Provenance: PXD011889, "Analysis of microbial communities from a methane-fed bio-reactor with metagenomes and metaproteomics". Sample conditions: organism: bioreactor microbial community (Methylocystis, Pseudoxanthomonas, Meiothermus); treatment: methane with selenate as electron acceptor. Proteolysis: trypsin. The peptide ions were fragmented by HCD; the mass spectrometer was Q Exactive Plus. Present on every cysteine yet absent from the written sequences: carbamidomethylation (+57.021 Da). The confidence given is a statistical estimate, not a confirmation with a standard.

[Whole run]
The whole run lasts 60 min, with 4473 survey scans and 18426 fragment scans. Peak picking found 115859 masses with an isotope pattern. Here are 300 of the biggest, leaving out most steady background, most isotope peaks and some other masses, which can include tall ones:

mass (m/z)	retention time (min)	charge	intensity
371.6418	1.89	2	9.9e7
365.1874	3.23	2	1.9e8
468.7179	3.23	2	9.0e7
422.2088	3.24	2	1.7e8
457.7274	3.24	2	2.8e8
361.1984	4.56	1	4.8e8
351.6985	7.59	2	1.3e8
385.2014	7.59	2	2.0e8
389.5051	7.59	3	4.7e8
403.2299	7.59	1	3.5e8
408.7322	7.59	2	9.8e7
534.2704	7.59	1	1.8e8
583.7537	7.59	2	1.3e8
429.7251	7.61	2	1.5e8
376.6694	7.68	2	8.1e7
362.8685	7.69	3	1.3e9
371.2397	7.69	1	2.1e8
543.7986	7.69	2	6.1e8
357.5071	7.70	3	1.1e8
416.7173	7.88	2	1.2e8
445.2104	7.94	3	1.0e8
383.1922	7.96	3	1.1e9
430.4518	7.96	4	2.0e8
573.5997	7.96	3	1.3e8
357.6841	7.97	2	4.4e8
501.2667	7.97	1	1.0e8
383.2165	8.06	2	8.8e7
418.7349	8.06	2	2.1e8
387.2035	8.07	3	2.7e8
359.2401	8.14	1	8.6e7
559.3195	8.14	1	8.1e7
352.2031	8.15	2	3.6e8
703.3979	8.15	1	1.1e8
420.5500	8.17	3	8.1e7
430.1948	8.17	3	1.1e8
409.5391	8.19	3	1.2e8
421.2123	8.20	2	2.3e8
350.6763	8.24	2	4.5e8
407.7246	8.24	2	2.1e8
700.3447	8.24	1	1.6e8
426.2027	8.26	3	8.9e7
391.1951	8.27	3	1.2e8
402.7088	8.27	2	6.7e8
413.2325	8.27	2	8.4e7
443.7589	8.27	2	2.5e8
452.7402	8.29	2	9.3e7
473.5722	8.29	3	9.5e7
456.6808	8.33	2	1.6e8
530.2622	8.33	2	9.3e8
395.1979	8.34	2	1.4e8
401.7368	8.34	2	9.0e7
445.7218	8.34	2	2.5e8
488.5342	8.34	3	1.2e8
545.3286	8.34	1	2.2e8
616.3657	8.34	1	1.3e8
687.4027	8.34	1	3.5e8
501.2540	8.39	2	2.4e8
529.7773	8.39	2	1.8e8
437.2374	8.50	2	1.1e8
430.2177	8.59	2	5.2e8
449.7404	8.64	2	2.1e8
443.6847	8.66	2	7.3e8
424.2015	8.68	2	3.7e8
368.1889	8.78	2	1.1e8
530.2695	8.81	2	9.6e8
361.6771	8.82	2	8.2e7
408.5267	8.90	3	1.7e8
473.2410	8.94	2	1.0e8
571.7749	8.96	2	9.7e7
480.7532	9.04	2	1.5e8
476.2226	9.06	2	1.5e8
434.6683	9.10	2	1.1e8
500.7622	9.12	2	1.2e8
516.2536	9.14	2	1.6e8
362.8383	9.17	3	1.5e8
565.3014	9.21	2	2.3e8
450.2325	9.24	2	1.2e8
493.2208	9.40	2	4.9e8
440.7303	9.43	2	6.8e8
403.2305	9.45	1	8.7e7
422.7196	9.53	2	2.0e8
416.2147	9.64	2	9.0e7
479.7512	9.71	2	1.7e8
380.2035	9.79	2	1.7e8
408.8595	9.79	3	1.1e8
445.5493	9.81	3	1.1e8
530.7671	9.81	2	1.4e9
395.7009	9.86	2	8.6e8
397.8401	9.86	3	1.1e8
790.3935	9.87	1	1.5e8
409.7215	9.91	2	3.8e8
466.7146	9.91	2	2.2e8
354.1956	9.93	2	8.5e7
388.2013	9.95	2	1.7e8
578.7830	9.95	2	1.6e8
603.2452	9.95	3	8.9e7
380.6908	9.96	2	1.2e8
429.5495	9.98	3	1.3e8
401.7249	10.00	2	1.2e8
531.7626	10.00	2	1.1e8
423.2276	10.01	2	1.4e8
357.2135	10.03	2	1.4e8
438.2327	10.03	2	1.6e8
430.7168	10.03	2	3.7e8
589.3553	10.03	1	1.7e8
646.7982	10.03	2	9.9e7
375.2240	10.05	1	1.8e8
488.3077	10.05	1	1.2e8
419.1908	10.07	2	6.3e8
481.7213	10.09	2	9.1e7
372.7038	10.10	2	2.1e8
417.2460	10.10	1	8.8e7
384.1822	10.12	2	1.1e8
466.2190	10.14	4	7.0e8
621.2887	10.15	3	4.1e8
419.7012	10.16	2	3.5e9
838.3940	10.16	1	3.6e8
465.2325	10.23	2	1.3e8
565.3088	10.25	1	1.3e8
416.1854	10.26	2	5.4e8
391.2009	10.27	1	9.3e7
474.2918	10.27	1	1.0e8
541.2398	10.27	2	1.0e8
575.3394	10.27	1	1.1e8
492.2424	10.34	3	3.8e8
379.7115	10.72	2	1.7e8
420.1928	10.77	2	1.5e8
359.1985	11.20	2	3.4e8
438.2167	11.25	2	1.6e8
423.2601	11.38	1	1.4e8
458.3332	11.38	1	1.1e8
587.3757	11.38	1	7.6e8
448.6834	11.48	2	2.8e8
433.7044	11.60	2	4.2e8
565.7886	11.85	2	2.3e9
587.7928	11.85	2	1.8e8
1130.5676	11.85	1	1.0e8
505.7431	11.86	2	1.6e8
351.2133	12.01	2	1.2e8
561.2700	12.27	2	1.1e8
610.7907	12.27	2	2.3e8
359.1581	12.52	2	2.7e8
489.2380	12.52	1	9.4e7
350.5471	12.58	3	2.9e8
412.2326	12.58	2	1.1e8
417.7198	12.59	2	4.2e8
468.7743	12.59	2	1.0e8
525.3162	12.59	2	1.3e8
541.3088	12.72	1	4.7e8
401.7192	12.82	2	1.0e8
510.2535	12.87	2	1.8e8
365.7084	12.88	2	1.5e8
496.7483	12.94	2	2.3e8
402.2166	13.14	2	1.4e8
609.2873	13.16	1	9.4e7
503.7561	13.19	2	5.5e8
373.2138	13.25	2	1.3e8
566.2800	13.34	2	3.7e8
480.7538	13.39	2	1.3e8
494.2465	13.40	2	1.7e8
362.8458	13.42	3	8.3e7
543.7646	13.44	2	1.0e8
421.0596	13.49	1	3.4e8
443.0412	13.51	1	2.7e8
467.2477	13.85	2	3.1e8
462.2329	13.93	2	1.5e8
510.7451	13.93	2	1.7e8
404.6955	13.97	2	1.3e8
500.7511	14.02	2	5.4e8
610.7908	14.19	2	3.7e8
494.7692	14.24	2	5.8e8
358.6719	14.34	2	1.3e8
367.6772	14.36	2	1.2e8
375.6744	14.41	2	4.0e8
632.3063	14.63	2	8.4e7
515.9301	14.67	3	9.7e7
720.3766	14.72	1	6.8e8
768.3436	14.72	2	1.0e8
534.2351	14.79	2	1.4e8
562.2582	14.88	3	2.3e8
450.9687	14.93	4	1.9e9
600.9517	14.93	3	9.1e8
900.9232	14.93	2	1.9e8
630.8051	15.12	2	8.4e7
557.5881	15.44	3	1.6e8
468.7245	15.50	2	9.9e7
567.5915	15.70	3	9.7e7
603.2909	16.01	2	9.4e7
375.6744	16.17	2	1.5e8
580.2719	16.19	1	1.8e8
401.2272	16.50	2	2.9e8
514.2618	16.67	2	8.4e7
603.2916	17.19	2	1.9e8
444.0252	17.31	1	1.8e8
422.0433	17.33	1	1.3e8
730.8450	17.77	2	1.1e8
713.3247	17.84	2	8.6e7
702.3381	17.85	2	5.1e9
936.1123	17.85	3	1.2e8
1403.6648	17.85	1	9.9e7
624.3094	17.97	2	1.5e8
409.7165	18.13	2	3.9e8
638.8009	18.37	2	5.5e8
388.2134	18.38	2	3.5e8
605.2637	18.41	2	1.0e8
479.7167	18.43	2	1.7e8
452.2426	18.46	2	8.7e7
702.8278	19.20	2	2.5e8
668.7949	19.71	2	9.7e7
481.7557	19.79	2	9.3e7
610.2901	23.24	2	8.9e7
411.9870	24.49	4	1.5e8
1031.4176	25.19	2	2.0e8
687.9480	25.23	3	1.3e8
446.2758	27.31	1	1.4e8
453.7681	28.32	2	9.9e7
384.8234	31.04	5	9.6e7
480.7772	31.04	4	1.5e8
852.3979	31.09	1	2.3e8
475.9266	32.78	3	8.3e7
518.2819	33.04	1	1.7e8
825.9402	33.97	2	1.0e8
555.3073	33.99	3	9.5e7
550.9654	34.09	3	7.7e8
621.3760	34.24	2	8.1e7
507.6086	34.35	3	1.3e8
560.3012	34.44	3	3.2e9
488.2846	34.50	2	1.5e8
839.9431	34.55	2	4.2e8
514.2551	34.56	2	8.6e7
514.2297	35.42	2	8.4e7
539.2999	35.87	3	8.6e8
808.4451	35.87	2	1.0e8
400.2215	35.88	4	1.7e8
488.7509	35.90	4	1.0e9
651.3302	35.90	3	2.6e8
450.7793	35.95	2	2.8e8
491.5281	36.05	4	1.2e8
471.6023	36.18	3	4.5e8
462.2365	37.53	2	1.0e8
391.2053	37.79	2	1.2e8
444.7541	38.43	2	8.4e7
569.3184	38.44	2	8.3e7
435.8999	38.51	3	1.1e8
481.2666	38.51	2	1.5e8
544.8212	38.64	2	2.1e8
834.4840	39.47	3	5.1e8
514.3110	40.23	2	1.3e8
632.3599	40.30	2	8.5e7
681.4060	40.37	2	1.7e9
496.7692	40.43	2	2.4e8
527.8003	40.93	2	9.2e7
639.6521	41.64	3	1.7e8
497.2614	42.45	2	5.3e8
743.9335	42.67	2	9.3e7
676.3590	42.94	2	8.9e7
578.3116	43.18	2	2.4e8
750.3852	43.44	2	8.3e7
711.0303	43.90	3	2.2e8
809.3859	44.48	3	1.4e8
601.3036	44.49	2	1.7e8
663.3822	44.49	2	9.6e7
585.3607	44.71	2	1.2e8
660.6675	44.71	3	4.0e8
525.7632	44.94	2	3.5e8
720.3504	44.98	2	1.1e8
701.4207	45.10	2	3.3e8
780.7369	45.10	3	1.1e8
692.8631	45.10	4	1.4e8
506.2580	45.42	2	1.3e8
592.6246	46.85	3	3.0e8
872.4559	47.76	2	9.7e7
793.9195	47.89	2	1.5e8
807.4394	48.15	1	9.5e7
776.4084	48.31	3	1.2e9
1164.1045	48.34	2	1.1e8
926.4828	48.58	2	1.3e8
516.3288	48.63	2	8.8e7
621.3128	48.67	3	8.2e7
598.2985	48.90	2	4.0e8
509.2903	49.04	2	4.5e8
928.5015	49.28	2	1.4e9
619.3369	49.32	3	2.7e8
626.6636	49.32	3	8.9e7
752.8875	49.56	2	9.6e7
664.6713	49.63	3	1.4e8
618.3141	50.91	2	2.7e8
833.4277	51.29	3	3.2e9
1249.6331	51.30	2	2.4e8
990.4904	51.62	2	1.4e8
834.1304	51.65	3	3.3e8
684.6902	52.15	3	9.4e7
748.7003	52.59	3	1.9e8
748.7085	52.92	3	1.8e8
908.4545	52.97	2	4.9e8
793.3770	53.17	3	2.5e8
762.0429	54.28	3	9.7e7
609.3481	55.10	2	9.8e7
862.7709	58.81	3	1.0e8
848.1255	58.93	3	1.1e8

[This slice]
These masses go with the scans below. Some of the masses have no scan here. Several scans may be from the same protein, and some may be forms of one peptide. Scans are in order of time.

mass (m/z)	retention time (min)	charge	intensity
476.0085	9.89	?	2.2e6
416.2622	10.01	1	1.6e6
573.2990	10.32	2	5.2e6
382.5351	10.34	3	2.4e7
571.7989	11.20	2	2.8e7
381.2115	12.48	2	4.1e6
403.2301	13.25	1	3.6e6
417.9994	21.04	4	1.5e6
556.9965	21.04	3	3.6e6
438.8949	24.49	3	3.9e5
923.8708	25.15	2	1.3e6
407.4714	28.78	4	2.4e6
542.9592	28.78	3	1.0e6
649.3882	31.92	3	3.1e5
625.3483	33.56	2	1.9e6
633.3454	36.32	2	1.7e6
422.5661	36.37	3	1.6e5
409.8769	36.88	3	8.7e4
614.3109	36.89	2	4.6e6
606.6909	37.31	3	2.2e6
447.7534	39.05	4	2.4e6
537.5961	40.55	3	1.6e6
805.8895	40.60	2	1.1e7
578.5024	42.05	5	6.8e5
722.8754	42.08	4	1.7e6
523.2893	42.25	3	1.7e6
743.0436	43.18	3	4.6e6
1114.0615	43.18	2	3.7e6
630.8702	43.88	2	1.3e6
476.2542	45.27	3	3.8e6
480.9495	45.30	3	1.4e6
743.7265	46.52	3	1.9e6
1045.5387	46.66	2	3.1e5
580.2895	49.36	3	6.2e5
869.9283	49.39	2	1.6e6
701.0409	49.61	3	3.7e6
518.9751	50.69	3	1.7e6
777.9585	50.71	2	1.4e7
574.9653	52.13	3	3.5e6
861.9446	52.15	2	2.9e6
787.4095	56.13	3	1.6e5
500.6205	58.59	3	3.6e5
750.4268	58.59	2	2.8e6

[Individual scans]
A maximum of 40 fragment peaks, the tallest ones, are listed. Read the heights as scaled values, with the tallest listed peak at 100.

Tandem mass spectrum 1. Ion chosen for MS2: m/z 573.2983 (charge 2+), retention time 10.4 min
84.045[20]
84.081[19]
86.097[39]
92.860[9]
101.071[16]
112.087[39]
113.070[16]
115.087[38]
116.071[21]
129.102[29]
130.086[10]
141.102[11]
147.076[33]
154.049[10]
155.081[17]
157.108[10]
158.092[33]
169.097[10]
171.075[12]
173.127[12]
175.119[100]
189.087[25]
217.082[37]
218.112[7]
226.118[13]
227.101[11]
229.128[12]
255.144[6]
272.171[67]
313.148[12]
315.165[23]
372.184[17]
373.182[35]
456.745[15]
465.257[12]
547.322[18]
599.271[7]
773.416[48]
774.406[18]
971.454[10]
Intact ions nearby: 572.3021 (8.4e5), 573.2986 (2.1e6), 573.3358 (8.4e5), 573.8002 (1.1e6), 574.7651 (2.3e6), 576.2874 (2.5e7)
Suggested sequence: SERPELTSAR
ID confidence: probable
Other candidates: none
Protein: Electron transfer flavoprotein subunit alpha (EHO51_14715, A0A3G8M7B7, Methylocystis rosea)
Peak assignments: 84.05 immonium E-H2O, 86.10 immonium L/I, 112.09 immonium R-NH3, 157.11 y1-H2O, 158.09 y1-NH3, 175.12 y1, 189.09 a2, 217.08 b2, 227.10 internal PE, 229.13 y2-NH3, 373.18 b3, 456.75 y8-NH3^2, 465.26 y8^2, 547.32 y5, 599.27 b5, 773.42 y7

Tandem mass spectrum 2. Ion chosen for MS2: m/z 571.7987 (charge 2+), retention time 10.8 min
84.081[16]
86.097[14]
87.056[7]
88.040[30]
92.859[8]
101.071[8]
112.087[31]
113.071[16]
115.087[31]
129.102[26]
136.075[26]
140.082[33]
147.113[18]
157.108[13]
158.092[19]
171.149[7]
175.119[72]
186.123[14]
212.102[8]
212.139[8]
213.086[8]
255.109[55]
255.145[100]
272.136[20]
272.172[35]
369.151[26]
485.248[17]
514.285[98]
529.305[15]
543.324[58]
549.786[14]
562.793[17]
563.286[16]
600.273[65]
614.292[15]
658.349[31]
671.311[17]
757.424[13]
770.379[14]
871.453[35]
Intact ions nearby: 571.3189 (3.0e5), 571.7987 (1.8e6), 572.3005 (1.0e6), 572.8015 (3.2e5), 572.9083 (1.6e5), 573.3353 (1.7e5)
Suggested sequence: no peptide assigned

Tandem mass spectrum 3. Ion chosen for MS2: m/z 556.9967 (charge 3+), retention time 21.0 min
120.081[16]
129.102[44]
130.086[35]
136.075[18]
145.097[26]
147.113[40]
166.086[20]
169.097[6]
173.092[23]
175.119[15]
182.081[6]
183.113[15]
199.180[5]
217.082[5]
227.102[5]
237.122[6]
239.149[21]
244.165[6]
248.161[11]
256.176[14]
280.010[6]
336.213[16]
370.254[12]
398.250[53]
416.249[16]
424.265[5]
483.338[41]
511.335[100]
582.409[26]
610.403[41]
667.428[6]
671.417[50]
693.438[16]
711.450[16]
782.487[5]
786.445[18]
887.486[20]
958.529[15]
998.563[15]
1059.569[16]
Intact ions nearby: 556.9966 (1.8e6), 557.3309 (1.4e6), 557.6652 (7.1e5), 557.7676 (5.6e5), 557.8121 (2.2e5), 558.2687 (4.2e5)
Suggested sequence: RLGAIVTATDVRPATK
ID confidence: secure
Other candidates: none
Protein: NAD(P) transhydrogenase subunit alpha part 1 (pntA, A0A9W6LQU9, Methylocystis echinoides)
Peak assignments: 129.10 y1-H2O, 130.09 y1-NH3, 145.10 internal TA-CO, 147.11 y1, 169.10 internal PA, 173.09 internal TA, 217.08 internal TD, 248.16 y2, 256.18 internal VR, 336.21 y6^2, 370.25 a4, 398.25 b4, 416.25 y4, 424.27 internal VRPA, 483.34 a5, 511.34 b5, 582.41 a6, 610.40 b6, 671.42 y6, 693.44 b7-H2O, 711.45 b7, 782.49 b8, 786.45 y7, 887.49 y8, 958.53 y9, 998.56 b10, 1059.57 y10

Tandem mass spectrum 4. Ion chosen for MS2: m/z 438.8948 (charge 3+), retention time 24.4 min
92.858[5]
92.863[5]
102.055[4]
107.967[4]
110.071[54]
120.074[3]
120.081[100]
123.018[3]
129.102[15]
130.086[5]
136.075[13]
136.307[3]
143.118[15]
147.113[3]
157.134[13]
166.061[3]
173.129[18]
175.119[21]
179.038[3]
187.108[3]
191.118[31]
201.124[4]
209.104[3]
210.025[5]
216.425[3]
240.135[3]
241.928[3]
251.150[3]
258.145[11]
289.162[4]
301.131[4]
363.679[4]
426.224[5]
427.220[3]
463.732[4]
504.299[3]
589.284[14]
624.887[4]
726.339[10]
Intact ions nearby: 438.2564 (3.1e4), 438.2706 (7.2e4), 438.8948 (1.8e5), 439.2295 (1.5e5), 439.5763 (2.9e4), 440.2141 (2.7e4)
Suggested sequence: AFGLSIHYHNR
ID confidence: secure
Other candidates: none
Protein: D-glycerate dehydrogenase (LMG27198_03100, A0A9W6GQQ7, Methylocystis echinoides)
Peak assignments: 110.07 immonium H, 120.08 immonium F, 136.08 immonium Y, 173.13 internal LS-CO, 175.12 y1, 191.12 a2, 201.12 internal LS, 240.14 internal GLS-H2O, 251.15 internal IH, 258.15 internal GLS, 289.16 y2, 301.13 internal HY, 363.68 y5^2, 426.22 y3, 463.73 y7^2, 589.28 y4, 726.34 y5

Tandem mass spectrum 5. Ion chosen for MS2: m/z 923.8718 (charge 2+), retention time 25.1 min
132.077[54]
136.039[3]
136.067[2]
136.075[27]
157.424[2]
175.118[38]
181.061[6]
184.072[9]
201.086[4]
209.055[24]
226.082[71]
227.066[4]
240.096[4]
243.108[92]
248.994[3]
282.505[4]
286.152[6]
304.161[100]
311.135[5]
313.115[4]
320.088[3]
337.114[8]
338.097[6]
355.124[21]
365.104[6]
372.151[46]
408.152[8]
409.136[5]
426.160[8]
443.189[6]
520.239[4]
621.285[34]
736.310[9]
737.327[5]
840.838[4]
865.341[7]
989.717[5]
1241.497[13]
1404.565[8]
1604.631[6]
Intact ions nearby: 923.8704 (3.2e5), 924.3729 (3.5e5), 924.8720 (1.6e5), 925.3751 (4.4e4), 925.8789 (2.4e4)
Suggested sequence: unassigned

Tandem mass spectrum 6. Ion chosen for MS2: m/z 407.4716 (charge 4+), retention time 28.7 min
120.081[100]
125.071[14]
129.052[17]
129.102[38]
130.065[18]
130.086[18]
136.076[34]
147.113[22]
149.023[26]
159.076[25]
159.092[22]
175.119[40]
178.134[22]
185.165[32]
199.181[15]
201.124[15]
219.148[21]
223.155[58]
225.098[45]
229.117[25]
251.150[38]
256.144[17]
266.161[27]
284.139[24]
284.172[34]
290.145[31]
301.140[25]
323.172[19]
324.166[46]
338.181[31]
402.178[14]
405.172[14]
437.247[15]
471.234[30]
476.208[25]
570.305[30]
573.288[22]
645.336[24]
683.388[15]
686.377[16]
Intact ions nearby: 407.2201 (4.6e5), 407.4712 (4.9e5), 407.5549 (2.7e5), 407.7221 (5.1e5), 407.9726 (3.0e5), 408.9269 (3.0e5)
Suggested sequence: ISHVFVIDAPTYHK
ID confidence: secure
Other candidates: none
Protein: Phosphate acetyl/butaryl transferase domain-containing protein (LMG27198_11510, A0A9W6GSE2, Methylocystis echinoides)
Peak assignments: 120.08 immonium F, 129.10 y1-H2O, 130.09 y1-NH3, 136.08 immonium Y, 147.11 y1, 201.12 b2, 266.16 y2-H2O, 284.17 y2, 323.17 y5^2, 324.17 internal SHV, 338.18 b3, 402.18 internal TYH, 437.25 b4, 471.23 internal SHVF, 645.34 y5, 683.39 b6

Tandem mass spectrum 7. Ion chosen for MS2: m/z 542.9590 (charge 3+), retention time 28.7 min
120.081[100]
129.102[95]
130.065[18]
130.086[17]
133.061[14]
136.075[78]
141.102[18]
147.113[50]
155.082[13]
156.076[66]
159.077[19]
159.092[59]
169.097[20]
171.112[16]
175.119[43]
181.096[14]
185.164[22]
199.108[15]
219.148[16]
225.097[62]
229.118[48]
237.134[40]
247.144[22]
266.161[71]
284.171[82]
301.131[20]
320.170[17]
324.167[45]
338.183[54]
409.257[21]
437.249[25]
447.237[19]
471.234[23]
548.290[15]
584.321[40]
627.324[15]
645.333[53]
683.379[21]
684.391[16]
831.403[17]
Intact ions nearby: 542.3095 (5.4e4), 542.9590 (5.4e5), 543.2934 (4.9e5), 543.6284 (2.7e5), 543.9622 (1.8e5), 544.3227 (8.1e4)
Same neutral mass as scan 6, in a different charge state and at about the same time. Recurring here: that scan's b3, b4, b6, y1, y2 and y5.
Suggested sequence: ISHVFVIDAPTYHK
ID confidence: secure
Other candidates: none
Protein: Phosphate acetyl/butaryl transferase domain-containing protein (LMG27198_11510, A0A9W6GSE2, Methylocystis echinoides)
Peak assignments: 120.08 immonium F, 129.10 y1-H2O, 130.09 y1-NH3, 136.08 immonium Y, 141.10 internal AP-CO, 147.11 y1, 169.10 internal AP, 171.11 internal PT-CO, 181.10 internal PT-H2O, 199.11 internal PT, 219.15 internal VF-CO, 225.10 internal SH, 229.12 internal ID, 237.13 internal HV, 247.14 internal VF, 266.16 y2-H2O, 284.17 y2, 301.13 internal YH, 320.17 b3-H2O, 324.17 internal SHV, 338.18 b3, 409.26 a4, 437.25 b4, 447.24 y3, 471.23 internal SHVF, 548.29 y4, 584.32 b5, 627.32 y5-H2O, 645.33 y5, 683.38 b6, 831.40 y7

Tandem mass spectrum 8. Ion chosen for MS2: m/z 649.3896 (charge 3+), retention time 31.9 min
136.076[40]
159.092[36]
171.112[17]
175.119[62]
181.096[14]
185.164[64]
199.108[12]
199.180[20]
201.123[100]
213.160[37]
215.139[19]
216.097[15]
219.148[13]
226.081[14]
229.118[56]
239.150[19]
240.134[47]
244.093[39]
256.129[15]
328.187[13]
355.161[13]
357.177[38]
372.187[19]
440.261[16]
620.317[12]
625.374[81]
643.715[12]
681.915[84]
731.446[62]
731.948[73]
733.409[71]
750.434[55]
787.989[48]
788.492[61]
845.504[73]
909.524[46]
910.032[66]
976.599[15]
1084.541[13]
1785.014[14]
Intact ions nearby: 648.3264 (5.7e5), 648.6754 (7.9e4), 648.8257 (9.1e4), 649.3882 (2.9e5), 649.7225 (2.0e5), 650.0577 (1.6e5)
Suggested sequence: KQDIVITTALIPGRPAPR
ID confidence: secure
Other candidates: none
Protein: NAD(P) transhydrogenase subunit alpha part 1 (pntA, A0A9W6LQU9, Methylocystis echinoides)
Peak assignments: 175.12 y1, 185.16 internal IV-CO, 201.12 internal DI-CO, 213.16 internal IV, 215.14 internal IT, 216.10 internal QD-CO, 229.12 internal DI, 239.15 b2-H2O, 240.13 b2-NH3, 244.09 internal QD, 328.19 internal DIV, 355.16 b3-NH3, 357.18 internal QDI, 372.19 b3, 440.26 y4, 625.37 y12^2, 643.72 parent-NH3^3, 681.92 y13^2, 731.45 y14^2, 731.95 y14^2 isotope, 733.41 y7-NH3, 750.43 y7, 787.99 y15^2, 788.49 y15^2 isotope, 845.50 y16^2, 909.52 y17^2, 910.03 y17^2 isotope, 976.60 y9

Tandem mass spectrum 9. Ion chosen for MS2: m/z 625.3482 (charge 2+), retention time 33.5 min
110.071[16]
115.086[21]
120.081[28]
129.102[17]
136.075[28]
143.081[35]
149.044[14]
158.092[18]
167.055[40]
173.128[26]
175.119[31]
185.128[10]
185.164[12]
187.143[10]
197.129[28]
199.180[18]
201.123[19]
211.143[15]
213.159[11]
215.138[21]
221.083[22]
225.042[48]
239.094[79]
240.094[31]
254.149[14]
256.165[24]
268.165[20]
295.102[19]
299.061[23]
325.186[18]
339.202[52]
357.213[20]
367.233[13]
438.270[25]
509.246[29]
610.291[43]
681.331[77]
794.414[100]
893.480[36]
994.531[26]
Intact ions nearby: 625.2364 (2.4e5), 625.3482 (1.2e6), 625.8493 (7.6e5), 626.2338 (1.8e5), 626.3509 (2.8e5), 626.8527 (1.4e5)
Suggested sequence: AALTVLATGGYGR
ID confidence: secure
Other candidates: none
Protein: Succinate dehydrogenase flavoprotein subunit (F7D13_03225, A0ABX6EER9, Methylocystis rosea)
Peak assignments: 115.09 a2, 136.08 immonium Y, 143.08 b2, 158.09 y1-NH3, 173.13 internal TV-CO, 175.12 y1, 185.13 internal AL, 185.16 internal VL-CO, 187.14 internal LT-CO, 197.13 internal LT-H2O, 201.12 internal TV, 213.16 internal VL, 215.14 internal LT, 256.17 b3, 339.20 b4-H2O, 357.21 b4, 438.27 b5-H2O, 509.25 y5, 610.29 y6, 681.33 y7, 794.41 y8, 893.48 y9, 994.53 y10

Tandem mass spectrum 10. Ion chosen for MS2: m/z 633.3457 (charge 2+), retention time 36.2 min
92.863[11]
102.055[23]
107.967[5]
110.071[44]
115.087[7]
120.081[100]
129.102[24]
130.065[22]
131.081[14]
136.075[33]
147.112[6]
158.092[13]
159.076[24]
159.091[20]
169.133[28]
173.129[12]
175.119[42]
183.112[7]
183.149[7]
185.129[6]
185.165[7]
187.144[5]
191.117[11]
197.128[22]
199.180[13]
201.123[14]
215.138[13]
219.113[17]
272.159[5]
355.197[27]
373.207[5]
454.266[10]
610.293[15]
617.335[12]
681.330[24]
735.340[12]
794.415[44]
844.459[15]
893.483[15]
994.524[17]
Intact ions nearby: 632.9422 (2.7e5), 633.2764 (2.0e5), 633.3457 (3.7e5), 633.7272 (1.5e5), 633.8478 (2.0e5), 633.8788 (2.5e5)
Suggested sequence: SALTVLATGGYGR
ID confidence: secure
Other candidates: none
Protein: a variant or close relative of Succinate dehydrogenase flavoprotein subunit (F7D13_03225, A0ABX6EER9, Methylocystis rosea)
Peak assignments: 131.08 a2, 136.08 immonium Y, 158.09 y1-NH3, 159.08 b2, 175.12 y1, 272.16 b3, 355.20 b4-H2O, 373.21 b4, 454.27 b5-H2O, 610.29 y6, 681.33 y7, 794.42 y8, 893.48 y9, 994.52 y10

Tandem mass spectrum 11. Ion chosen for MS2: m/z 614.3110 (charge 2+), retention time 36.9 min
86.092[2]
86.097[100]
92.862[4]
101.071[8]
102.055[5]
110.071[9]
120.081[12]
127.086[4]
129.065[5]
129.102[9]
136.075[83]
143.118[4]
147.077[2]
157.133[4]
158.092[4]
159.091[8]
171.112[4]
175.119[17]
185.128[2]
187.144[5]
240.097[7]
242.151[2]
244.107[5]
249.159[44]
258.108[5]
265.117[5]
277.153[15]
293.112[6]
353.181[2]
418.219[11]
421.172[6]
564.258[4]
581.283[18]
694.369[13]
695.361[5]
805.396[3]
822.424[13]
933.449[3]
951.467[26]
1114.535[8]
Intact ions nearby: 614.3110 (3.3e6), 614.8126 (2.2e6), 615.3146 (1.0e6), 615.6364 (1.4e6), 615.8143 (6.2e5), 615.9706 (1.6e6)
Suggested sequence: IYEQIYGWR
ID confidence: secure
Other candidates: none
Protein: Methane monooxygenase/ammonia monooxygenase subunit C (LMG27198_25660, A0A9W6GVC7, Methylocystis echinoides)
Peak assignments: 86.10 immonium L/I, 101.07 immonium Q, 102.06 immonium E, 136.08 immonium Y, 158.09 y1-NH3, 159.09 immonium W, 175.12 y1, 240.10 internal EQ-H2O, 242.15 internal QI, 244.11 internal GW, 249.16 a2, 258.11 internal EQ, 265.12 internal YE-CO, 277.15 b2, 293.11 internal YE, 418.22 y3, 421.17 internal YEQ, 564.26 y4-NH3, 581.28 y4, 694.37 y5, 805.40 y6-NH3, 822.42 y6, 933.45 y7-H2O, 951.47 y7, 1114.54 y8

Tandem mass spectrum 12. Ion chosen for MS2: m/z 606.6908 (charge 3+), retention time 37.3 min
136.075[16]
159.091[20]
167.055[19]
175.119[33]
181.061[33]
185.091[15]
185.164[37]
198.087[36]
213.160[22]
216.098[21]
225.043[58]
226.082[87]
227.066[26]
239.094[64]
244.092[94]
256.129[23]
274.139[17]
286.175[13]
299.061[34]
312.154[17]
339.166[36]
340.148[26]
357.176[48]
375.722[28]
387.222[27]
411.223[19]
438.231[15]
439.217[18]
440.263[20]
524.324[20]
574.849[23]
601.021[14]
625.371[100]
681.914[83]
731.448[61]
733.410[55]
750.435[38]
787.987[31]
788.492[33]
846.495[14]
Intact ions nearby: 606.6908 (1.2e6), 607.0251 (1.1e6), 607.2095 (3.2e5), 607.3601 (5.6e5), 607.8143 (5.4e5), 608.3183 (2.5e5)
Relative to scan 8, this peptide measures about 128.10 Da lighter. The peaks in common include that scan's y1, y4, y7, y12^2, y13^2, y14^2 and y15^2. Shifted by that mass: that scan's b3 to 244.09 (b2 here).
Suggested sequence: QDIVITTALIPGRPAPR
ID confidence: secure
Other candidates: none
Protein: NAD(P) transhydrogenase subunit alpha part 1 (pntA, A0A9W6LQU9, Methylocystis echinoides)
Peak assignments: 175.12 y1, 185.16 internal IV-CO, 213.16 internal IV, 216.10 a2, 226.08 b2-H2O, 227.07 b2-NH3, 244.09 b2, 256.13 internal TTA-H2O, 274.14 internal TTA, 286.18 internal TAL, 339.17 b3-H2O, 340.15 b3-NH3, 357.18 b3, 375.72 y7^2, 387.22 internal ITTA, 438.23 b4-H2O, 439.22 b4-NH3, 440.26 y4, 524.32 y10^2, 574.85 y11^2, 601.02 parent-NH3^3, 625.37 y12^2, 681.91 y13^2, 731.45 y14^2, 733.41 y7-NH3, 750.44 y7, 787.99 y15^2, 788.49 y15^2 isotope, 846.50 y8-NH3

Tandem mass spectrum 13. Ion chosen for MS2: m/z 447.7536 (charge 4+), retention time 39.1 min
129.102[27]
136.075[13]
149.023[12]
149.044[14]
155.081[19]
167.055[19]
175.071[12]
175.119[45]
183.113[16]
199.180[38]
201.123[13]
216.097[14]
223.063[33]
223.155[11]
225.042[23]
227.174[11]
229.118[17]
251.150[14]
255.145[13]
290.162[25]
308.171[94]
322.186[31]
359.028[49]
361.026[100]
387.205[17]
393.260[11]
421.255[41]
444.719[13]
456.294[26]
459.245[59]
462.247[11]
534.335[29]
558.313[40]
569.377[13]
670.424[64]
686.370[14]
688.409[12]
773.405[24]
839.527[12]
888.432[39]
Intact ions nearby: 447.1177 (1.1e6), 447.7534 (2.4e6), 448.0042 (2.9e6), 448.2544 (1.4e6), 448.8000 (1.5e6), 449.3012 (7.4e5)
Suggested sequence: GLHILPGVIDSQVHFR
ID confidence: secure
Other candidates: none
Protein: Dihydroorotase (EHO51_13045, A0A3G8M8Q3, Methylocystis rosea)
Peak assignments: 155.08 internal PG, 175.12 y1, 199.18 internal IL-CO, 201.12 internal ID-CO, 216.10 internal SQ, 223.16 internal LH-CO, 227.17 internal IL, 229.12 internal ID, 251.15 internal LH, 290.16 b3-H2O, 308.17 b3, 322.19 y2, 387.21 y6^2, 393.26 a4, 421.26 b4, 444.72 y7^2, 459.25 y3, 534.34 b5, 558.31 y4, 686.37 y5, 688.41 b7, 773.41 y6, 888.43 y7

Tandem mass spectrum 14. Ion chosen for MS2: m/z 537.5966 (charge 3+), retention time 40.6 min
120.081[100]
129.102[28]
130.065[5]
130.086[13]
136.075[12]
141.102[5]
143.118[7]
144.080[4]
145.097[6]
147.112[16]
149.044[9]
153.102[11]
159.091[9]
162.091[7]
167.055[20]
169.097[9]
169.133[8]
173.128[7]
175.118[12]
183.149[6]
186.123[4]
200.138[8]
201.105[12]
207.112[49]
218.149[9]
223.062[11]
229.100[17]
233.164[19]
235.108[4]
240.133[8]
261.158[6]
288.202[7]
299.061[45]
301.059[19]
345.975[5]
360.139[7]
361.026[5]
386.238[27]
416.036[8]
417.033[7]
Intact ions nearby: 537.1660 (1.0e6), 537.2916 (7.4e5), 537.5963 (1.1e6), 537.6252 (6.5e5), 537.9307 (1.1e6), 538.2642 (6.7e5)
Suggested sequence: SFPMMMTAAGTVPAAK
ID confidence: probable
Other candidates: none
Protein: NAD(P) transhydrogenase subunit alpha part 1 (pntA, A0A9W6LQU9, Methylocystis echinoides)
Peak assignments: 120.08 immonium F, 129.10 y1-H2O, 130.09 y1-NH3, 145.10 y3^2, 147.11 y1, 200.14 y2-H2O, 207.11 a2, 218.15 y2, 235.11 b2, 240.13 internal PAA, 360.14 internal PMM, 386.24 y4

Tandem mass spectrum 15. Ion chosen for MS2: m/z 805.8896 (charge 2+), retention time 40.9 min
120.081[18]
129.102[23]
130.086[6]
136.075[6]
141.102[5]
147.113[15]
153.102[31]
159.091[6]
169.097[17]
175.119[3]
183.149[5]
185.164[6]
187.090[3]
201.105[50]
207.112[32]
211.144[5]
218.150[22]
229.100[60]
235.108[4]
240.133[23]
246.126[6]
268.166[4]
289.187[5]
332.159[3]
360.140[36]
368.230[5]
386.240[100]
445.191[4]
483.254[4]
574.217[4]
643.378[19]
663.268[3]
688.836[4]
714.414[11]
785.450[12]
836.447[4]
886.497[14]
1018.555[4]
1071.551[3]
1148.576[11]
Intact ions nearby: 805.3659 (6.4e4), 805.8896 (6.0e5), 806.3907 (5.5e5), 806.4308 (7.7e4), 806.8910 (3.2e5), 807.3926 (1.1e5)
The same neutral mass as scan 14, at another charge and at about the same time. The peaks in common include that scan's b2, y1, y2 and y4.
Suggested sequence: SFPMMMTAAGTVPAAK
ID confidence: secure
Other candidates: none
Protein: NAD(P) transhydrogenase subunit alpha part 1 (pntA, A0A9W6LQU9, Methylocystis echinoides)
Peak assignments: 120.08 immonium F, 129.10 y1-H2O, 130.09 y1-NH3, 141.10 internal PA-CO, 147.11 y1, 169.10 internal PA, 201.11 internal PM-CO, 207.11 a2, 218.15 y2, 229.10 internal PM, 235.11 b2, 240.13 internal PAA, 268.17 internal VPA, 289.19 y3, 332.16 b3, 360.14 internal PMM, 368.23 y4-H2O, 386.24 y4, 445.19 b4-H2O, 643.38 y7, 663.27 internal PMMMTA, 688.84 y14^2, 714.41 y8, 785.45 y9, 886.50 y10, 1148.58 y12

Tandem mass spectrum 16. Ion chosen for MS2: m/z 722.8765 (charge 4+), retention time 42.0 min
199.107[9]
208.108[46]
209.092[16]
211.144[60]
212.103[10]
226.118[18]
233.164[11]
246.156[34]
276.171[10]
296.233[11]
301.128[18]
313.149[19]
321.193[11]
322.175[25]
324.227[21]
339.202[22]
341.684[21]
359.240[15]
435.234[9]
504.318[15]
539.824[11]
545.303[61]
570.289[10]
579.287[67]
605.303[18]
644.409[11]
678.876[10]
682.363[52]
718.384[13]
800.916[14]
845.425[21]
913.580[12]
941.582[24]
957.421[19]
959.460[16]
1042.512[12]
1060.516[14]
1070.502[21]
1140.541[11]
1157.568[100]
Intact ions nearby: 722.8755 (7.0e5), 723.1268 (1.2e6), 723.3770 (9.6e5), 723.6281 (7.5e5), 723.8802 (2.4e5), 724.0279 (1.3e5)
Suggested sequence: QPIPIIPTVHYNMGGIPTNYHGEALR
ID confidence: probable
Other candidates: none
Protein: Succinate dehydrogenase flavoprotein subunit (F7D13_03225, A0ABX6EER9, Methylocystis rosea)
Peak assignments: 199.11 internal PT, 208.11 b2-H2O, 209.09 b2-NH3, 211.14 internal PI, 226.12 b2, 301.13 internal HY, 313.15 internal PTN, 321.19 b3-H2O, 322.18 b3-NH3, 324.23 internal IPI, 339.20 b3, 341.68 y6^2, 359.24 y3, 435.23 internal PTVH, 539.82 b10-H2O^2, 545.30 y5, 579.29 y10^2, 644.41 b6-H2O, 682.36 y6, 800.92 b15-H2O^2, 845.43 y7, 941.58 b9-H2O, 959.46 y8, 1042.51 y9-H2O, 1060.52 y9, 1140.54 y10-NH3, 1157.57 y10

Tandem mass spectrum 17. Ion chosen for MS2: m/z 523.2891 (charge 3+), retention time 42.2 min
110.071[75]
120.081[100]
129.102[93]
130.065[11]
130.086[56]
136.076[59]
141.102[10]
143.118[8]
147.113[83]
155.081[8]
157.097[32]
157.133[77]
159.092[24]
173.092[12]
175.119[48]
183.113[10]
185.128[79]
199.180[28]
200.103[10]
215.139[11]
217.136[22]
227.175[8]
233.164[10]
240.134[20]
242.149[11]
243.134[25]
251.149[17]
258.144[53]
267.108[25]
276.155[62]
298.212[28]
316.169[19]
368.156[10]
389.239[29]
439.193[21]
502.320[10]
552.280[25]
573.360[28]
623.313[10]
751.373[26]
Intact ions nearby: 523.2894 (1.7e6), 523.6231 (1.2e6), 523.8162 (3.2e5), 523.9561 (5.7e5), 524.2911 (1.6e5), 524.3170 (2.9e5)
Suggested sequence: ATEHIAQMLAIIEK
ID confidence: secure
Other candidates: none
Protein: Cysteine--tRNA ligase (cysS, A0A9W6GTY4, Methylocystis echinoides)
Peak assignments: 110.07 immonium H, 129.10 y1-H2O, 130.09 y1-NH3, 147.11 y1, 155.08 b2-H2O, 173.09 b2, 258.14 y2-H2O, 276.16 y2, 298.21 internal LAI, 316.17 internal MLA, 368.16 internal TEH, 389.24 y3, 439.19 b4, 502.32 y4, 552.28 b5, 573.36 y5, 623.31 b6, 751.37 b7

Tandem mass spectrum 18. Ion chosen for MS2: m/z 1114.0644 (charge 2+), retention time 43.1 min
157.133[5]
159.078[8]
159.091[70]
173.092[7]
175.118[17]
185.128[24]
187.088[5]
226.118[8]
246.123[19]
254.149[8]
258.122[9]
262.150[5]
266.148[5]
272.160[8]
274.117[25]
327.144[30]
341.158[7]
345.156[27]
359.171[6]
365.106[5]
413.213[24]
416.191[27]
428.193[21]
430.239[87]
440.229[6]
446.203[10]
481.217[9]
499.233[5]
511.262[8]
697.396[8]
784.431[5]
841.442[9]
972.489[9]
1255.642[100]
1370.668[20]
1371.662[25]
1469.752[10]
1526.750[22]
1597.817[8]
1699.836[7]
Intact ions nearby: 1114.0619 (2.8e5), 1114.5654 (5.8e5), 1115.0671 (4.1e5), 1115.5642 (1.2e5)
Suggested sequence: IASWATAGVDPSVMGSGPIPASR
ID confidence: secure
Other candidates: none
Protein: Beta-ketothiolase (LMG27198_11200, A0A9W6GS91, Methylocystis echinoides)
Peak assignments: 157.13 a2, 159.08 internal AS, 159.09 immonium W, 173.09 internal AT, 175.12 y1, 185.13 b2, 246.12 internal SW-CO, 254.15 b3-H2O, 258.12 internal WA, 262.15 y2, 272.16 b3, 274.12 internal SW, 327.14 internal ASW-H2O, 341.16 internal WAT-H2O, 345.16 internal ASW, 359.17 internal WAT, 413.21 y4-NH3, 416.19 internal ASWA, 430.24 y4, 440.23 b4-H2O, 446.20 internal SWAT, 511.26 b5-H2O, 697.40 y7, 784.43 y8, 841.44 y9, 972.49 b10, 1255.64 b13, 1370.67 y14, 1371.66 y14 isotope, 1469.75 y15, 1526.75 y16, 1597.82 y17

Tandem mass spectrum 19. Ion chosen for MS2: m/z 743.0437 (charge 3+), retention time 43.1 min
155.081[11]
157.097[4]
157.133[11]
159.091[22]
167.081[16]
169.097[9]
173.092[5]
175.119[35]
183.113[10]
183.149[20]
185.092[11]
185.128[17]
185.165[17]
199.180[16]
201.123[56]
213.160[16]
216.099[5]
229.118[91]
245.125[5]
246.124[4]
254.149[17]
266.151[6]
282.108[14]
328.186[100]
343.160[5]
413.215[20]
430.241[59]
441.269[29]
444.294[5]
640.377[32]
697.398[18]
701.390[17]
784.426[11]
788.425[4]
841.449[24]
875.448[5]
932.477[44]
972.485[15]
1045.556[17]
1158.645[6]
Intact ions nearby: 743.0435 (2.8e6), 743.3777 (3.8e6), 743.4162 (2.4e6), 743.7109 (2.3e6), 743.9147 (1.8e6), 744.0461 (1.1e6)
Same neutral mass as scan 18, in a different charge state and at about the same time. Recurring here: that scan's b2, b10, y1, y4, y7, y8 and y9.
Suggested sequence: IASWATAGVDPSVMGSGPIPASR
ID confidence: probable
Other candidates: none
Protein: Beta-ketothiolase (LMG27198_11200, A0A9W6GS91, Methylocystis echinoides)
Peak assignments: 157.13 a2, 159.09 immonium W, 175.12 y1, 185.13 b2, 245.13 y2-NH3, 254.15 b3-H2O, 343.16 internal AGVD, 413.22 y4-NH3, 430.24 y4, 640.38 y6, 697.40 y7, 784.43 y8, 841.45 y9, 972.49 b10

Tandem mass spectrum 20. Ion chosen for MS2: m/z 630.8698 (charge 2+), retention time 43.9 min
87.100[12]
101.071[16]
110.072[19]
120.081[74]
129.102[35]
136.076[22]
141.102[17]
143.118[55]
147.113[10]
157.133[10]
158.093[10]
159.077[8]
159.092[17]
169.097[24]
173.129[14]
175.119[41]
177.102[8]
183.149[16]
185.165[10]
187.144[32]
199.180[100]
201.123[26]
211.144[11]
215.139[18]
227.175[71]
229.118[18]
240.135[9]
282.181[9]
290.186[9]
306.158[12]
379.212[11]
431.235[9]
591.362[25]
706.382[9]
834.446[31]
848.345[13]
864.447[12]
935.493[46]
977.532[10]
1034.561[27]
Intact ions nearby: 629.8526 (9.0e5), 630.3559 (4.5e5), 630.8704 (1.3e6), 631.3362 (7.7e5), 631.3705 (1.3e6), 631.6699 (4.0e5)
Suggested sequence: LLVTGADVLGFR
ID confidence: secure
Other candidates: none
Protein: 4-(hydroxymethyl)-2-furancarboxaldehyde-phosphate synthase (F7D13_12615, A0ABX6EK12, Methylocystis rosea)
Peak assignments: 120.08 immonium F, 158.09 y1-NH3, 159.08 internal TG, 173.13 internal VT-CO, 175.12 y1, 199.18 a2, 201.12 internal VT, 227.18 b2, 379.21 y3, 591.36 y5, 706.38 y6, 834.45 y8, 935.49 y9, 1034.56 y10

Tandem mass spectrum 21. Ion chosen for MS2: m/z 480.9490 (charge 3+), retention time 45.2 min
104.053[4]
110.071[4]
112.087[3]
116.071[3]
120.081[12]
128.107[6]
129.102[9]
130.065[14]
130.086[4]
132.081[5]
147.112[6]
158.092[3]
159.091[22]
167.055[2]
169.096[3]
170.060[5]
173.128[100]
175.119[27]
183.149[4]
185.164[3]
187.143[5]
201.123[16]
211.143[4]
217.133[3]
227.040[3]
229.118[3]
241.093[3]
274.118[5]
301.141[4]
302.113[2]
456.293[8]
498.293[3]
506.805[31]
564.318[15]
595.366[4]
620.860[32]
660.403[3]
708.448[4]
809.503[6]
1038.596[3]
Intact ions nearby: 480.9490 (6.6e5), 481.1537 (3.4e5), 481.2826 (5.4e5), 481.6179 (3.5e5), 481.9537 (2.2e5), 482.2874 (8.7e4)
Suggested sequence: SLIDWTIRPAIR
ID confidence: probable
Other candidates: none
Protein: Cation efflux system protein (LMG27198_29570, A0A9W6LSR3, Methylocystis echinoides)
Peak assignments: 112.09 immonium R-NH3, 158.09 y1-NH3, 159.09 immonium W, 169.10 internal PA, 173.13 a2, 175.12 y1, 201.12 b2, 229.12 internal ID, 274.12 internal DW-CO, 302.11 internal DW, 456.29 y4, 498.29 y8-NH3^2, 506.81 y8^2, 564.32 y9^2, 595.37 y5-NH3, 620.86 y10^2, 708.45 y6-NH3, 809.50 y7-NH3

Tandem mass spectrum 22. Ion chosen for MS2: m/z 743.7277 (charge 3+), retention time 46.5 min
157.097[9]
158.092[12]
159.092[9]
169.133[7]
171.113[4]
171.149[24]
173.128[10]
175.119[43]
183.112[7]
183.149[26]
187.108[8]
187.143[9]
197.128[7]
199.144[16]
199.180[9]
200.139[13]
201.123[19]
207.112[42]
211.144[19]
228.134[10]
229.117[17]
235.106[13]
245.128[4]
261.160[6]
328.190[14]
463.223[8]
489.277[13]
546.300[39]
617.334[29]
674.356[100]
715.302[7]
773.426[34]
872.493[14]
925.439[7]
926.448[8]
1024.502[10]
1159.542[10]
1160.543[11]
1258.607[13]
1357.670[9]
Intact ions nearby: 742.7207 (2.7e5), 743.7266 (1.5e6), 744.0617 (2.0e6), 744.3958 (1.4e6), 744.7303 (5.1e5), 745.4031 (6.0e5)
Suggested sequence: unidentified

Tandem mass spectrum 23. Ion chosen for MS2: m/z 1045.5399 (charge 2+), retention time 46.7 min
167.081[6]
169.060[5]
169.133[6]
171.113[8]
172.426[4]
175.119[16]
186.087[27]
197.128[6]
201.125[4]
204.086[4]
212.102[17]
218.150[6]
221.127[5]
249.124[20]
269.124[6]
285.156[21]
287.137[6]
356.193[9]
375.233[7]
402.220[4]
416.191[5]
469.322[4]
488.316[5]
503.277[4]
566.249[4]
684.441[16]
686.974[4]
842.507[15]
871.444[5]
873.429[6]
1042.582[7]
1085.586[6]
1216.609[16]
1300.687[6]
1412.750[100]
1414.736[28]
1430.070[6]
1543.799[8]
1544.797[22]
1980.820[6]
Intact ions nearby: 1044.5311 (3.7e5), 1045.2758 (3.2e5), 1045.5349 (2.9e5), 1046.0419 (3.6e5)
Suggested sequence: IGQTFMPVMNEGTPVITVR
ID confidence: secure
Other candidates: none
Protein: a variant or close relative of Cation efflux system protein (LMG27198_29570, A0A9W6LSR3, Methylocystis echinoides)
Peak assignments: 171.11 b2, 175.12 y1, 375.23 y3, 488.32 y4, 684.44 y6, 842.51 y8, 1085.59 y10, 1412.75 y13, 1543.80 y14

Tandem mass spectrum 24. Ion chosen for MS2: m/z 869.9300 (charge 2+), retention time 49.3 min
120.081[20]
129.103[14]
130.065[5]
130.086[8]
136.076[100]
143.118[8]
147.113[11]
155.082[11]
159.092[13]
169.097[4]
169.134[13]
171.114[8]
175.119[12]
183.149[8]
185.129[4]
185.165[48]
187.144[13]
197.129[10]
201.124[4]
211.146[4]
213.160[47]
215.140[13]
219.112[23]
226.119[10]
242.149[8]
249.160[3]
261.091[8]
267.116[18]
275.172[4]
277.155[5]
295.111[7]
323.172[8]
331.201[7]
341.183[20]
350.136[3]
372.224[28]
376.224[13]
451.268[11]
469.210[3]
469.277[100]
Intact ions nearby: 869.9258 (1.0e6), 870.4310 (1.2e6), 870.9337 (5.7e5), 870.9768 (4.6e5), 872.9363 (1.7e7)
Suggested sequence: VLYMEGYLWDPPGAK
ID confidence: probable
Other candidates: none
Protein: Adenosine kinase (F7D13_08790, A0ABX6EHK6, Methylocystis rosea)
Peak assignments: 129.10 y1-H2O, 130.09 y1-NH3, 136.08 immonium Y, 147.11 y1, 155.08 internal PG, 159.09 immonium W, 185.17 a2, 201.12 y2-NH3, 213.16 b2, 226.12 internal PGA, 249.16 internal LY-CO, 261.09 internal ME, 267.12 internal YM-CO, 275.17 y3, 277.16 internal LY, 295.11 internal YM, 323.17 internal PPGA, 350.14 internal EGY, 372.22 y4, 376.22 b3, 469.28 y5

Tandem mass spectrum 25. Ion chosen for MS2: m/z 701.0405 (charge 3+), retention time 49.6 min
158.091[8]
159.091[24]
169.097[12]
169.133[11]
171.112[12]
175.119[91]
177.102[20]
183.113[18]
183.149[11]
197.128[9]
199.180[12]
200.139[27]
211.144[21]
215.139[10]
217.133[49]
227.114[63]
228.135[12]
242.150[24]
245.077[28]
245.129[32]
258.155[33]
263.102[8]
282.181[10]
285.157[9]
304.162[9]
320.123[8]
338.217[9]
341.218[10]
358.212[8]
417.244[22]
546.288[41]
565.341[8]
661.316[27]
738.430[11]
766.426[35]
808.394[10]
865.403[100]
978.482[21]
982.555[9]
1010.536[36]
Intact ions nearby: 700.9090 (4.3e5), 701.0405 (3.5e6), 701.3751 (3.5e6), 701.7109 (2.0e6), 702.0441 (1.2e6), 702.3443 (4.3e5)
Suggested sequence: SR(me)PPLNSPFLLGFDEIER
ID confidence: probable
Other candidates: none
Protein: Heat-shock protein Hsp20 (hspH, A0A9W6GRD8, Methylocystis echinoides)
Peak assignments: 158.09 y1-NH3, 171.11 internal LG, 175.12 y1, 183.15 internal PL-CO, 200.14 internal LN-CO, 211.14 internal PL, 217.13 internal PF-CO, 228.14 internal LN, 245.08 internal DE, 245.13 internal PF, 258.16 b2, 263.10 internal FD, 304.16 y2, 320.12 internal GFD, 358.21 internal PFL, 417.24 y3, 546.29 y4, 565.34 b5, 661.32 y5, 766.43 b7, 808.39 y6, 865.40 y7, 978.48 y8, 1010.54 b9

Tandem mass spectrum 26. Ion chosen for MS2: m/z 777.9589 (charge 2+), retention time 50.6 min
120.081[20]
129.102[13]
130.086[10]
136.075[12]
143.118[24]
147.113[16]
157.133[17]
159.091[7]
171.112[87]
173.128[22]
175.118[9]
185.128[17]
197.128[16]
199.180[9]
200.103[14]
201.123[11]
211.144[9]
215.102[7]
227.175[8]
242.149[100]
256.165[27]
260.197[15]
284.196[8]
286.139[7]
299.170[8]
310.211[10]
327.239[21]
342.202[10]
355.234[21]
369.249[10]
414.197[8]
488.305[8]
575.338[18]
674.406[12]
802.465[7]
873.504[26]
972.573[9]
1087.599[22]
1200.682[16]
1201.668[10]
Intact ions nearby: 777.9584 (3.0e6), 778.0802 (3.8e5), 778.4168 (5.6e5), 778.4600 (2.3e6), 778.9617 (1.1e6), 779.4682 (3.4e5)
Suggested sequence: VAALLDVAQVSDIIK
ID confidence: secure
Other candidates: none
Protein: a variant or close relative of Electron transfer flavoprotein subunit alpha (EHO51_14715, A0A3G8M7B7, Methylocystis rosea)
Peak assignments: 129.10 y1-H2O, 130.09 y1-NH3, 143.12 a2, 147.11 y1, 157.13 internal AL-CO, 171.11 b2, 185.13 internal AL, 199.18 internal LL-CO, 200.10 internal AQ, 215.10 internal DV, 227.18 internal LL, 242.15 b3, 256.17 internal AAL, 260.20 y2, 286.14 internal DVA, 299.17 internal VAQ, 327.24 a4, 342.20 internal LLD, 355.23 b4, 369.25 internal AALL, 414.20 internal DVAQ, 488.31 y4, 575.34 y5, 674.41 y6, 802.47 y7, 873.50 y8, 972.57 y9, 1087.60 y10, 1200.68 y11

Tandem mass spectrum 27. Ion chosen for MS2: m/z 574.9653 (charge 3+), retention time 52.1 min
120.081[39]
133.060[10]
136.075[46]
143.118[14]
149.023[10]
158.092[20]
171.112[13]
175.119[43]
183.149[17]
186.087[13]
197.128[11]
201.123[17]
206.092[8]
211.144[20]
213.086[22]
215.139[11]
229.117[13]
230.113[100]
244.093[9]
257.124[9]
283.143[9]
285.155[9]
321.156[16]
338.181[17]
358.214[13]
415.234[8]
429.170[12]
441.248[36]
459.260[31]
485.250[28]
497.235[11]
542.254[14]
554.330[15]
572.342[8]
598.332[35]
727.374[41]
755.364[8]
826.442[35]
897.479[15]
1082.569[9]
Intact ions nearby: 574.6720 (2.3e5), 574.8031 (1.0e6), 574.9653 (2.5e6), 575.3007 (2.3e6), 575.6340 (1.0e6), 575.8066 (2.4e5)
Suggested sequence: LGGENAVNAAVELFYR
ID confidence: secure
Other candidates: none
Protein: Group 1 truncated hemoglobin (EHO51_19750, A0A3G8MB46, Methylocystis rosea)
Peak assignments: 120.08 immonium F, 136.08 immonium Y, 143.12 a2, 158.09 y1-NH3, 171.11 b2, 175.12 y1, 186.09 internal NA, 201.12 internal VE-CO, 229.12 internal VE, 244.09 internal EN, 257.12 internal NAA, 285.16 internal NAV, 321.16 y2-NH3, 338.18 y2, 485.25 y3, 542.25 b6, 598.33 y4, 727.37 y5, 755.36 b8, 826.44 y6, 897.48 y7

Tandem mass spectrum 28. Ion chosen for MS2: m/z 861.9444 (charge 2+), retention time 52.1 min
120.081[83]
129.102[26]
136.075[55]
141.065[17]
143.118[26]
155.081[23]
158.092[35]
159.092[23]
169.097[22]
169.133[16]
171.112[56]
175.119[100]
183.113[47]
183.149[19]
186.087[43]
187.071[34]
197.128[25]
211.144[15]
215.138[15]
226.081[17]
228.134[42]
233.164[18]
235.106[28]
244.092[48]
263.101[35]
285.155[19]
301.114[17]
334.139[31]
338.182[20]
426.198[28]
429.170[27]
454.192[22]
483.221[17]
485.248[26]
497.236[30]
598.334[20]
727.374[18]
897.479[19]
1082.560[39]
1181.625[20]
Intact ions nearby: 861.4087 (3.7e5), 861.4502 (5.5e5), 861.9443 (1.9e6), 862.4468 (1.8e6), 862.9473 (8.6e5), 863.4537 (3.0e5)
Same neutral mass as scan 27, in a different charge state and at about the same time. The peaks in common include that scan's b2, y1, y2, y3, y4, y5 and y7.
Suggested sequence: LGGENAVNAAVELFYR
ID confidence: secure
Other candidates: none
Protein: Group 1 truncated hemoglobin (EHO51_19750, A0A3G8MB46, Methylocystis rosea)
Peak assignments: 120.08 immonium F, 136.08 immonium Y, 143.12 a2, 158.09 y1-NH3, 171.11 b2, 175.12 y1, 186.09 internal NA, 187.07 internal GE, 226.08 internal EN-H2O, 228.13 b3, 244.09 internal EN, 285.16 internal NAV, 301.11 internal GEN, 338.18 y2, 454.19 b5-NH3, 485.25 y3, 598.33 y4, 727.37 y5, 897.48 y7, 1082.56 y9, 1181.63 y10

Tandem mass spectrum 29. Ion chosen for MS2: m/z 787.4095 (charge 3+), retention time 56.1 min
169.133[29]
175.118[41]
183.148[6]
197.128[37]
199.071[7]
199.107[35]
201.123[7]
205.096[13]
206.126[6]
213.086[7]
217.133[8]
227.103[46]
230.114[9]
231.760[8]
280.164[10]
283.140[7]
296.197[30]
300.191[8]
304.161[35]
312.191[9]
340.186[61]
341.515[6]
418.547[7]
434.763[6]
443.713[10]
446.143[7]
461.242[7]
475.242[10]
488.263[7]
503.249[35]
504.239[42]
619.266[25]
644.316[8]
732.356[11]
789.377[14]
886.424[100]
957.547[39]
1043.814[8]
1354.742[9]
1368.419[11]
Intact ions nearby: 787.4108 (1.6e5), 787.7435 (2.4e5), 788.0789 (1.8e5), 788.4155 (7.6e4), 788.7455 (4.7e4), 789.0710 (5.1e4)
Suggested sequence: FGLPVVSLVDTAGAFPGIDAEER
ID confidence: probable
Other candidates: none
Protein: Acetyl-coenzyme A carboxylase carboxyl transferase subunit alpha (accA, A0ABX6EEH4, Methylocystis rosea)
Peak assignments: 175.12 y1, 205.10 b2, 230.11 internal TAG, 296.20 internal PVV, 300.19 internal VSL, 304.16 y2, 443.71 y8^2, 504.24 y4, 619.27 y5, 732.36 y6, 789.38 y7, 886.42 y8

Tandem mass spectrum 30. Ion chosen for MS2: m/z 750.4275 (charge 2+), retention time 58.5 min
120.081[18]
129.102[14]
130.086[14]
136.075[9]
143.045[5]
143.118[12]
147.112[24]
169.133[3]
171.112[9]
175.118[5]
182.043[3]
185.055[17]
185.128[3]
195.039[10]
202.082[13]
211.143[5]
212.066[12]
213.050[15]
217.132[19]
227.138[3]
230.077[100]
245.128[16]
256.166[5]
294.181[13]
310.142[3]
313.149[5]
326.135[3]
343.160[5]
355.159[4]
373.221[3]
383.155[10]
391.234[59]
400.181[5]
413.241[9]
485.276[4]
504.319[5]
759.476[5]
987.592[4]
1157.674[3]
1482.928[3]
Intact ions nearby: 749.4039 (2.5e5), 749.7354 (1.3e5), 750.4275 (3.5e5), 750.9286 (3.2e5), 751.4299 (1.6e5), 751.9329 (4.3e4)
Suggested sequence: DNLGLEVLAALPFK
ID confidence: secure
Other candidates: none
Protein: Outer membrane beta-barrel protein (H4W19_09770, A0ABX6R791, Pseudoxanthomonas mexicana)
Peak assignments: 120.08 immonium F, 129.10 y1-H2O, 130.09 y1-NH3, 143.12 internal LG-CO, 147.11 y1, 171.11 internal LG, 185.13 internal LA, 202.08 a2, 211.14 internal LP, 212.07 b2-H2O, 213.05 b2-NH3, 217.13 internal PF-CO, 230.08 b2, 245.13 internal PF, 256.17 internal LAA, 294.18 y2, 326.14 b3-NH3, 343.16 b3, 373.22 y3-H2O, 383.16 b4-NH3, 391.23 y3, 400.18 b4, 413.24 internal LGLE, 504.32 y4, 759.48 y7, 987.59 y9, 1157.67 y11

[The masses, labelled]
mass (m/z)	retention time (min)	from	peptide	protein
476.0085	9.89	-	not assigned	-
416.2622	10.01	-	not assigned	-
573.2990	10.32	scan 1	SERPELTSAR	Electron transfer flavoprotein subunit alpha (A0A3G8M7B7)
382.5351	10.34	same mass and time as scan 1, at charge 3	SERPELTSAR	Electron transfer flavoprotein subunit alpha (A0A3G8M7B7)
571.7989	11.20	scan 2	not assigned	-
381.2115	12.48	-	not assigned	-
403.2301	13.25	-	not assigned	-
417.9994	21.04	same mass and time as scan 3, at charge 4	RLGAIVTATDVRPATK	pntA
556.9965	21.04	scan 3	RLGAIVTATDVRPATK	pntA
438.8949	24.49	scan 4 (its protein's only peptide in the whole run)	AFGLSIHYHNR	D-glycerate dehydrogenase (A0A9W6GQQ7) (rests on one peptide)
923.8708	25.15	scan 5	not assigned	-
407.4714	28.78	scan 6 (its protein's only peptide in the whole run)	ISHVFVIDAPTYHK	Phosphate acetyl/butaryl transferase domain-containing protein (A0A9W6GSE2) (rests on one peptide)
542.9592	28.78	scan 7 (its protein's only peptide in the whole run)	ISHVFVIDAPTYHK	Phosphate acetyl/butaryl transferase domain-containing protein (A0A9W6GSE2) (rests on one peptide)
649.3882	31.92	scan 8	KQDIVITTALIPGRPAPR	pntA
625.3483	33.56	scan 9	AALTVLATGGYGR	Succinate dehydrogenase flavoprotein subunit (A0ABX6EER9)
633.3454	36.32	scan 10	SALTVLATGGYGR	a variant or close relative of Succinate dehydrogenase flavoprotein subunit (A0ABX6EER9)
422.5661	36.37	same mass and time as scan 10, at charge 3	SALTVLATGGYGR	a variant or close relative of Succinate dehydrogenase flavoprotein subunit (A0ABX6EER9)
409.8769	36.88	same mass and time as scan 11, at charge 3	IYEQIYGWR	Methane monooxygenase/ammonia monooxygenase subunit C (A0A9W6GVC7)
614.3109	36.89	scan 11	IYEQIYGWR	Methane monooxygenase/ammonia monooxygenase subunit C (A0A9W6GVC7)
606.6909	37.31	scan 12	QDIVITTALIPGRPAPR	pntA
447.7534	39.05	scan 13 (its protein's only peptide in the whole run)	GLHILPGVIDSQVHFR	Dihydroorotase (A0A3G8M8Q3) (rests on one peptide)
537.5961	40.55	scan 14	SFPMMMTAAGTVPAAK	pntA
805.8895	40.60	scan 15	SFPMMMTAAGTVPAAK	pntA
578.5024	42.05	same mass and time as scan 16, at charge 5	QPIPIIPTVHYNMGGIPTNYHGEALR	Succinate dehydrogenase flavoprotein subunit (A0ABX6EER9)
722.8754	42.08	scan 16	QPIPIIPTVHYNMGGIPTNYHGEALR	Succinate dehydrogenase flavoprotein subunit (A0ABX6EER9)
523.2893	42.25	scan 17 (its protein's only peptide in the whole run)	ATEHIAQMLAIIEK	cysS (rests on one peptide)
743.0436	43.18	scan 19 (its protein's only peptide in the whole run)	IASWATAGVDPSVMGSGPIPASR	Beta-ketothiolase (A0A9W6GS91) (rests on one peptide)
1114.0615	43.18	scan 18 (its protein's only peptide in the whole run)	IASWATAGVDPSVMGSGPIPASR	Beta-ketothiolase (A0A9W6GS91) (rests on one peptide)
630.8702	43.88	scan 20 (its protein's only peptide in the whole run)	LLVTGADVLGFR	4-(hydroxymethyl)-2-furancarboxaldehyde-phosphate synthase (A0ABX6EK12) (rests on one peptide)
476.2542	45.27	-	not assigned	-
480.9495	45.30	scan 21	SLIDWTIRPAIR	Cation efflux system protein (A0A9W6LSR3)
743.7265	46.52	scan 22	not assigned	-
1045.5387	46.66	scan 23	IGQTFMPVMNEGTPVITVR	a variant or close relative of Cation efflux system protein (A0A9W6LSR3)
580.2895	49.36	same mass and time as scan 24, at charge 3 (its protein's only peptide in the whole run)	VLYMEGYLWDPPGAK	Adenosine kinase (A0ABX6EHK6) (rests on one peptide)
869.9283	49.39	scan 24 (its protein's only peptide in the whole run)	VLYMEGYLWDPPGAK	Adenosine kinase (A0ABX6EHK6) (rests on one peptide)
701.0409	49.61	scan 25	SR(me)PPLNSPFLLGFDEIER	hspH
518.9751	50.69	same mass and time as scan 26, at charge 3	VAALLDVAQVSDIIK	a variant or close relative of Electron transfer flavoprotein subunit alpha (A0A3G8M7B7)
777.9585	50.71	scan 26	VAALLDVAQVSDIIK	a variant or close relative of Electron transfer flavoprotein subunit alpha (A0A3G8M7B7)
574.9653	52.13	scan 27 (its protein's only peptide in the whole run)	LGGENAVNAAVELFYR	Group 1 truncated hemoglobin (A0A3G8MB46) (rests on one peptide)
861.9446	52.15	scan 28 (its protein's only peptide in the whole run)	LGGENAVNAAVELFYR	Group 1 truncated hemoglobin (A0A3G8MB46) (rests on one peptide)
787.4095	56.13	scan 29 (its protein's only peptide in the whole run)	FGLPVVSLVDTAGAFPGIDAEER	accA (rests on one peptide)
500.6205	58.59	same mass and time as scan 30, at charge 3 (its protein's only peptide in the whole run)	DNLGLEVLAALPFK	Outer membrane beta-barrel protein (A0ABX6R791) (rests on one peptide)
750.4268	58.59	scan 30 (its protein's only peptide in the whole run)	DNLGLEVLAALPFK	Outer membrane beta-barrel protein (A0ABX6R791) (rests on one peptide)

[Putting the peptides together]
- Scans 1 and 26: 2 peptides of Electron transfer flavoprotein subunit alpha (EHO51_14715, A0A3G8M7B7, Methylocystis rosea) or of its close relatives.
- Scans 3, 8, 12, 14 and 15: 4 peptides of NAD(P) transhydrogenase subunit alpha part 1 (pntA, A0A9W6LQU9, Methylocystis echinoides). These scans cover residues 154-169, 188-203 and 252-269 of its 377 residues.
- Scans 9, 10 and 16: 3 peptides of Succinate dehydrogenase flavoprotein subunit (F7D13_03225, A0ABX6EER9, Methylocystis rosea) or of its close relatives.
- Scans 21 and 23: 2 peptides of Cation efflux system protein (LMG27198_29570, A0A9W6LSR3, Methylocystis echinoides) or of its close relatives.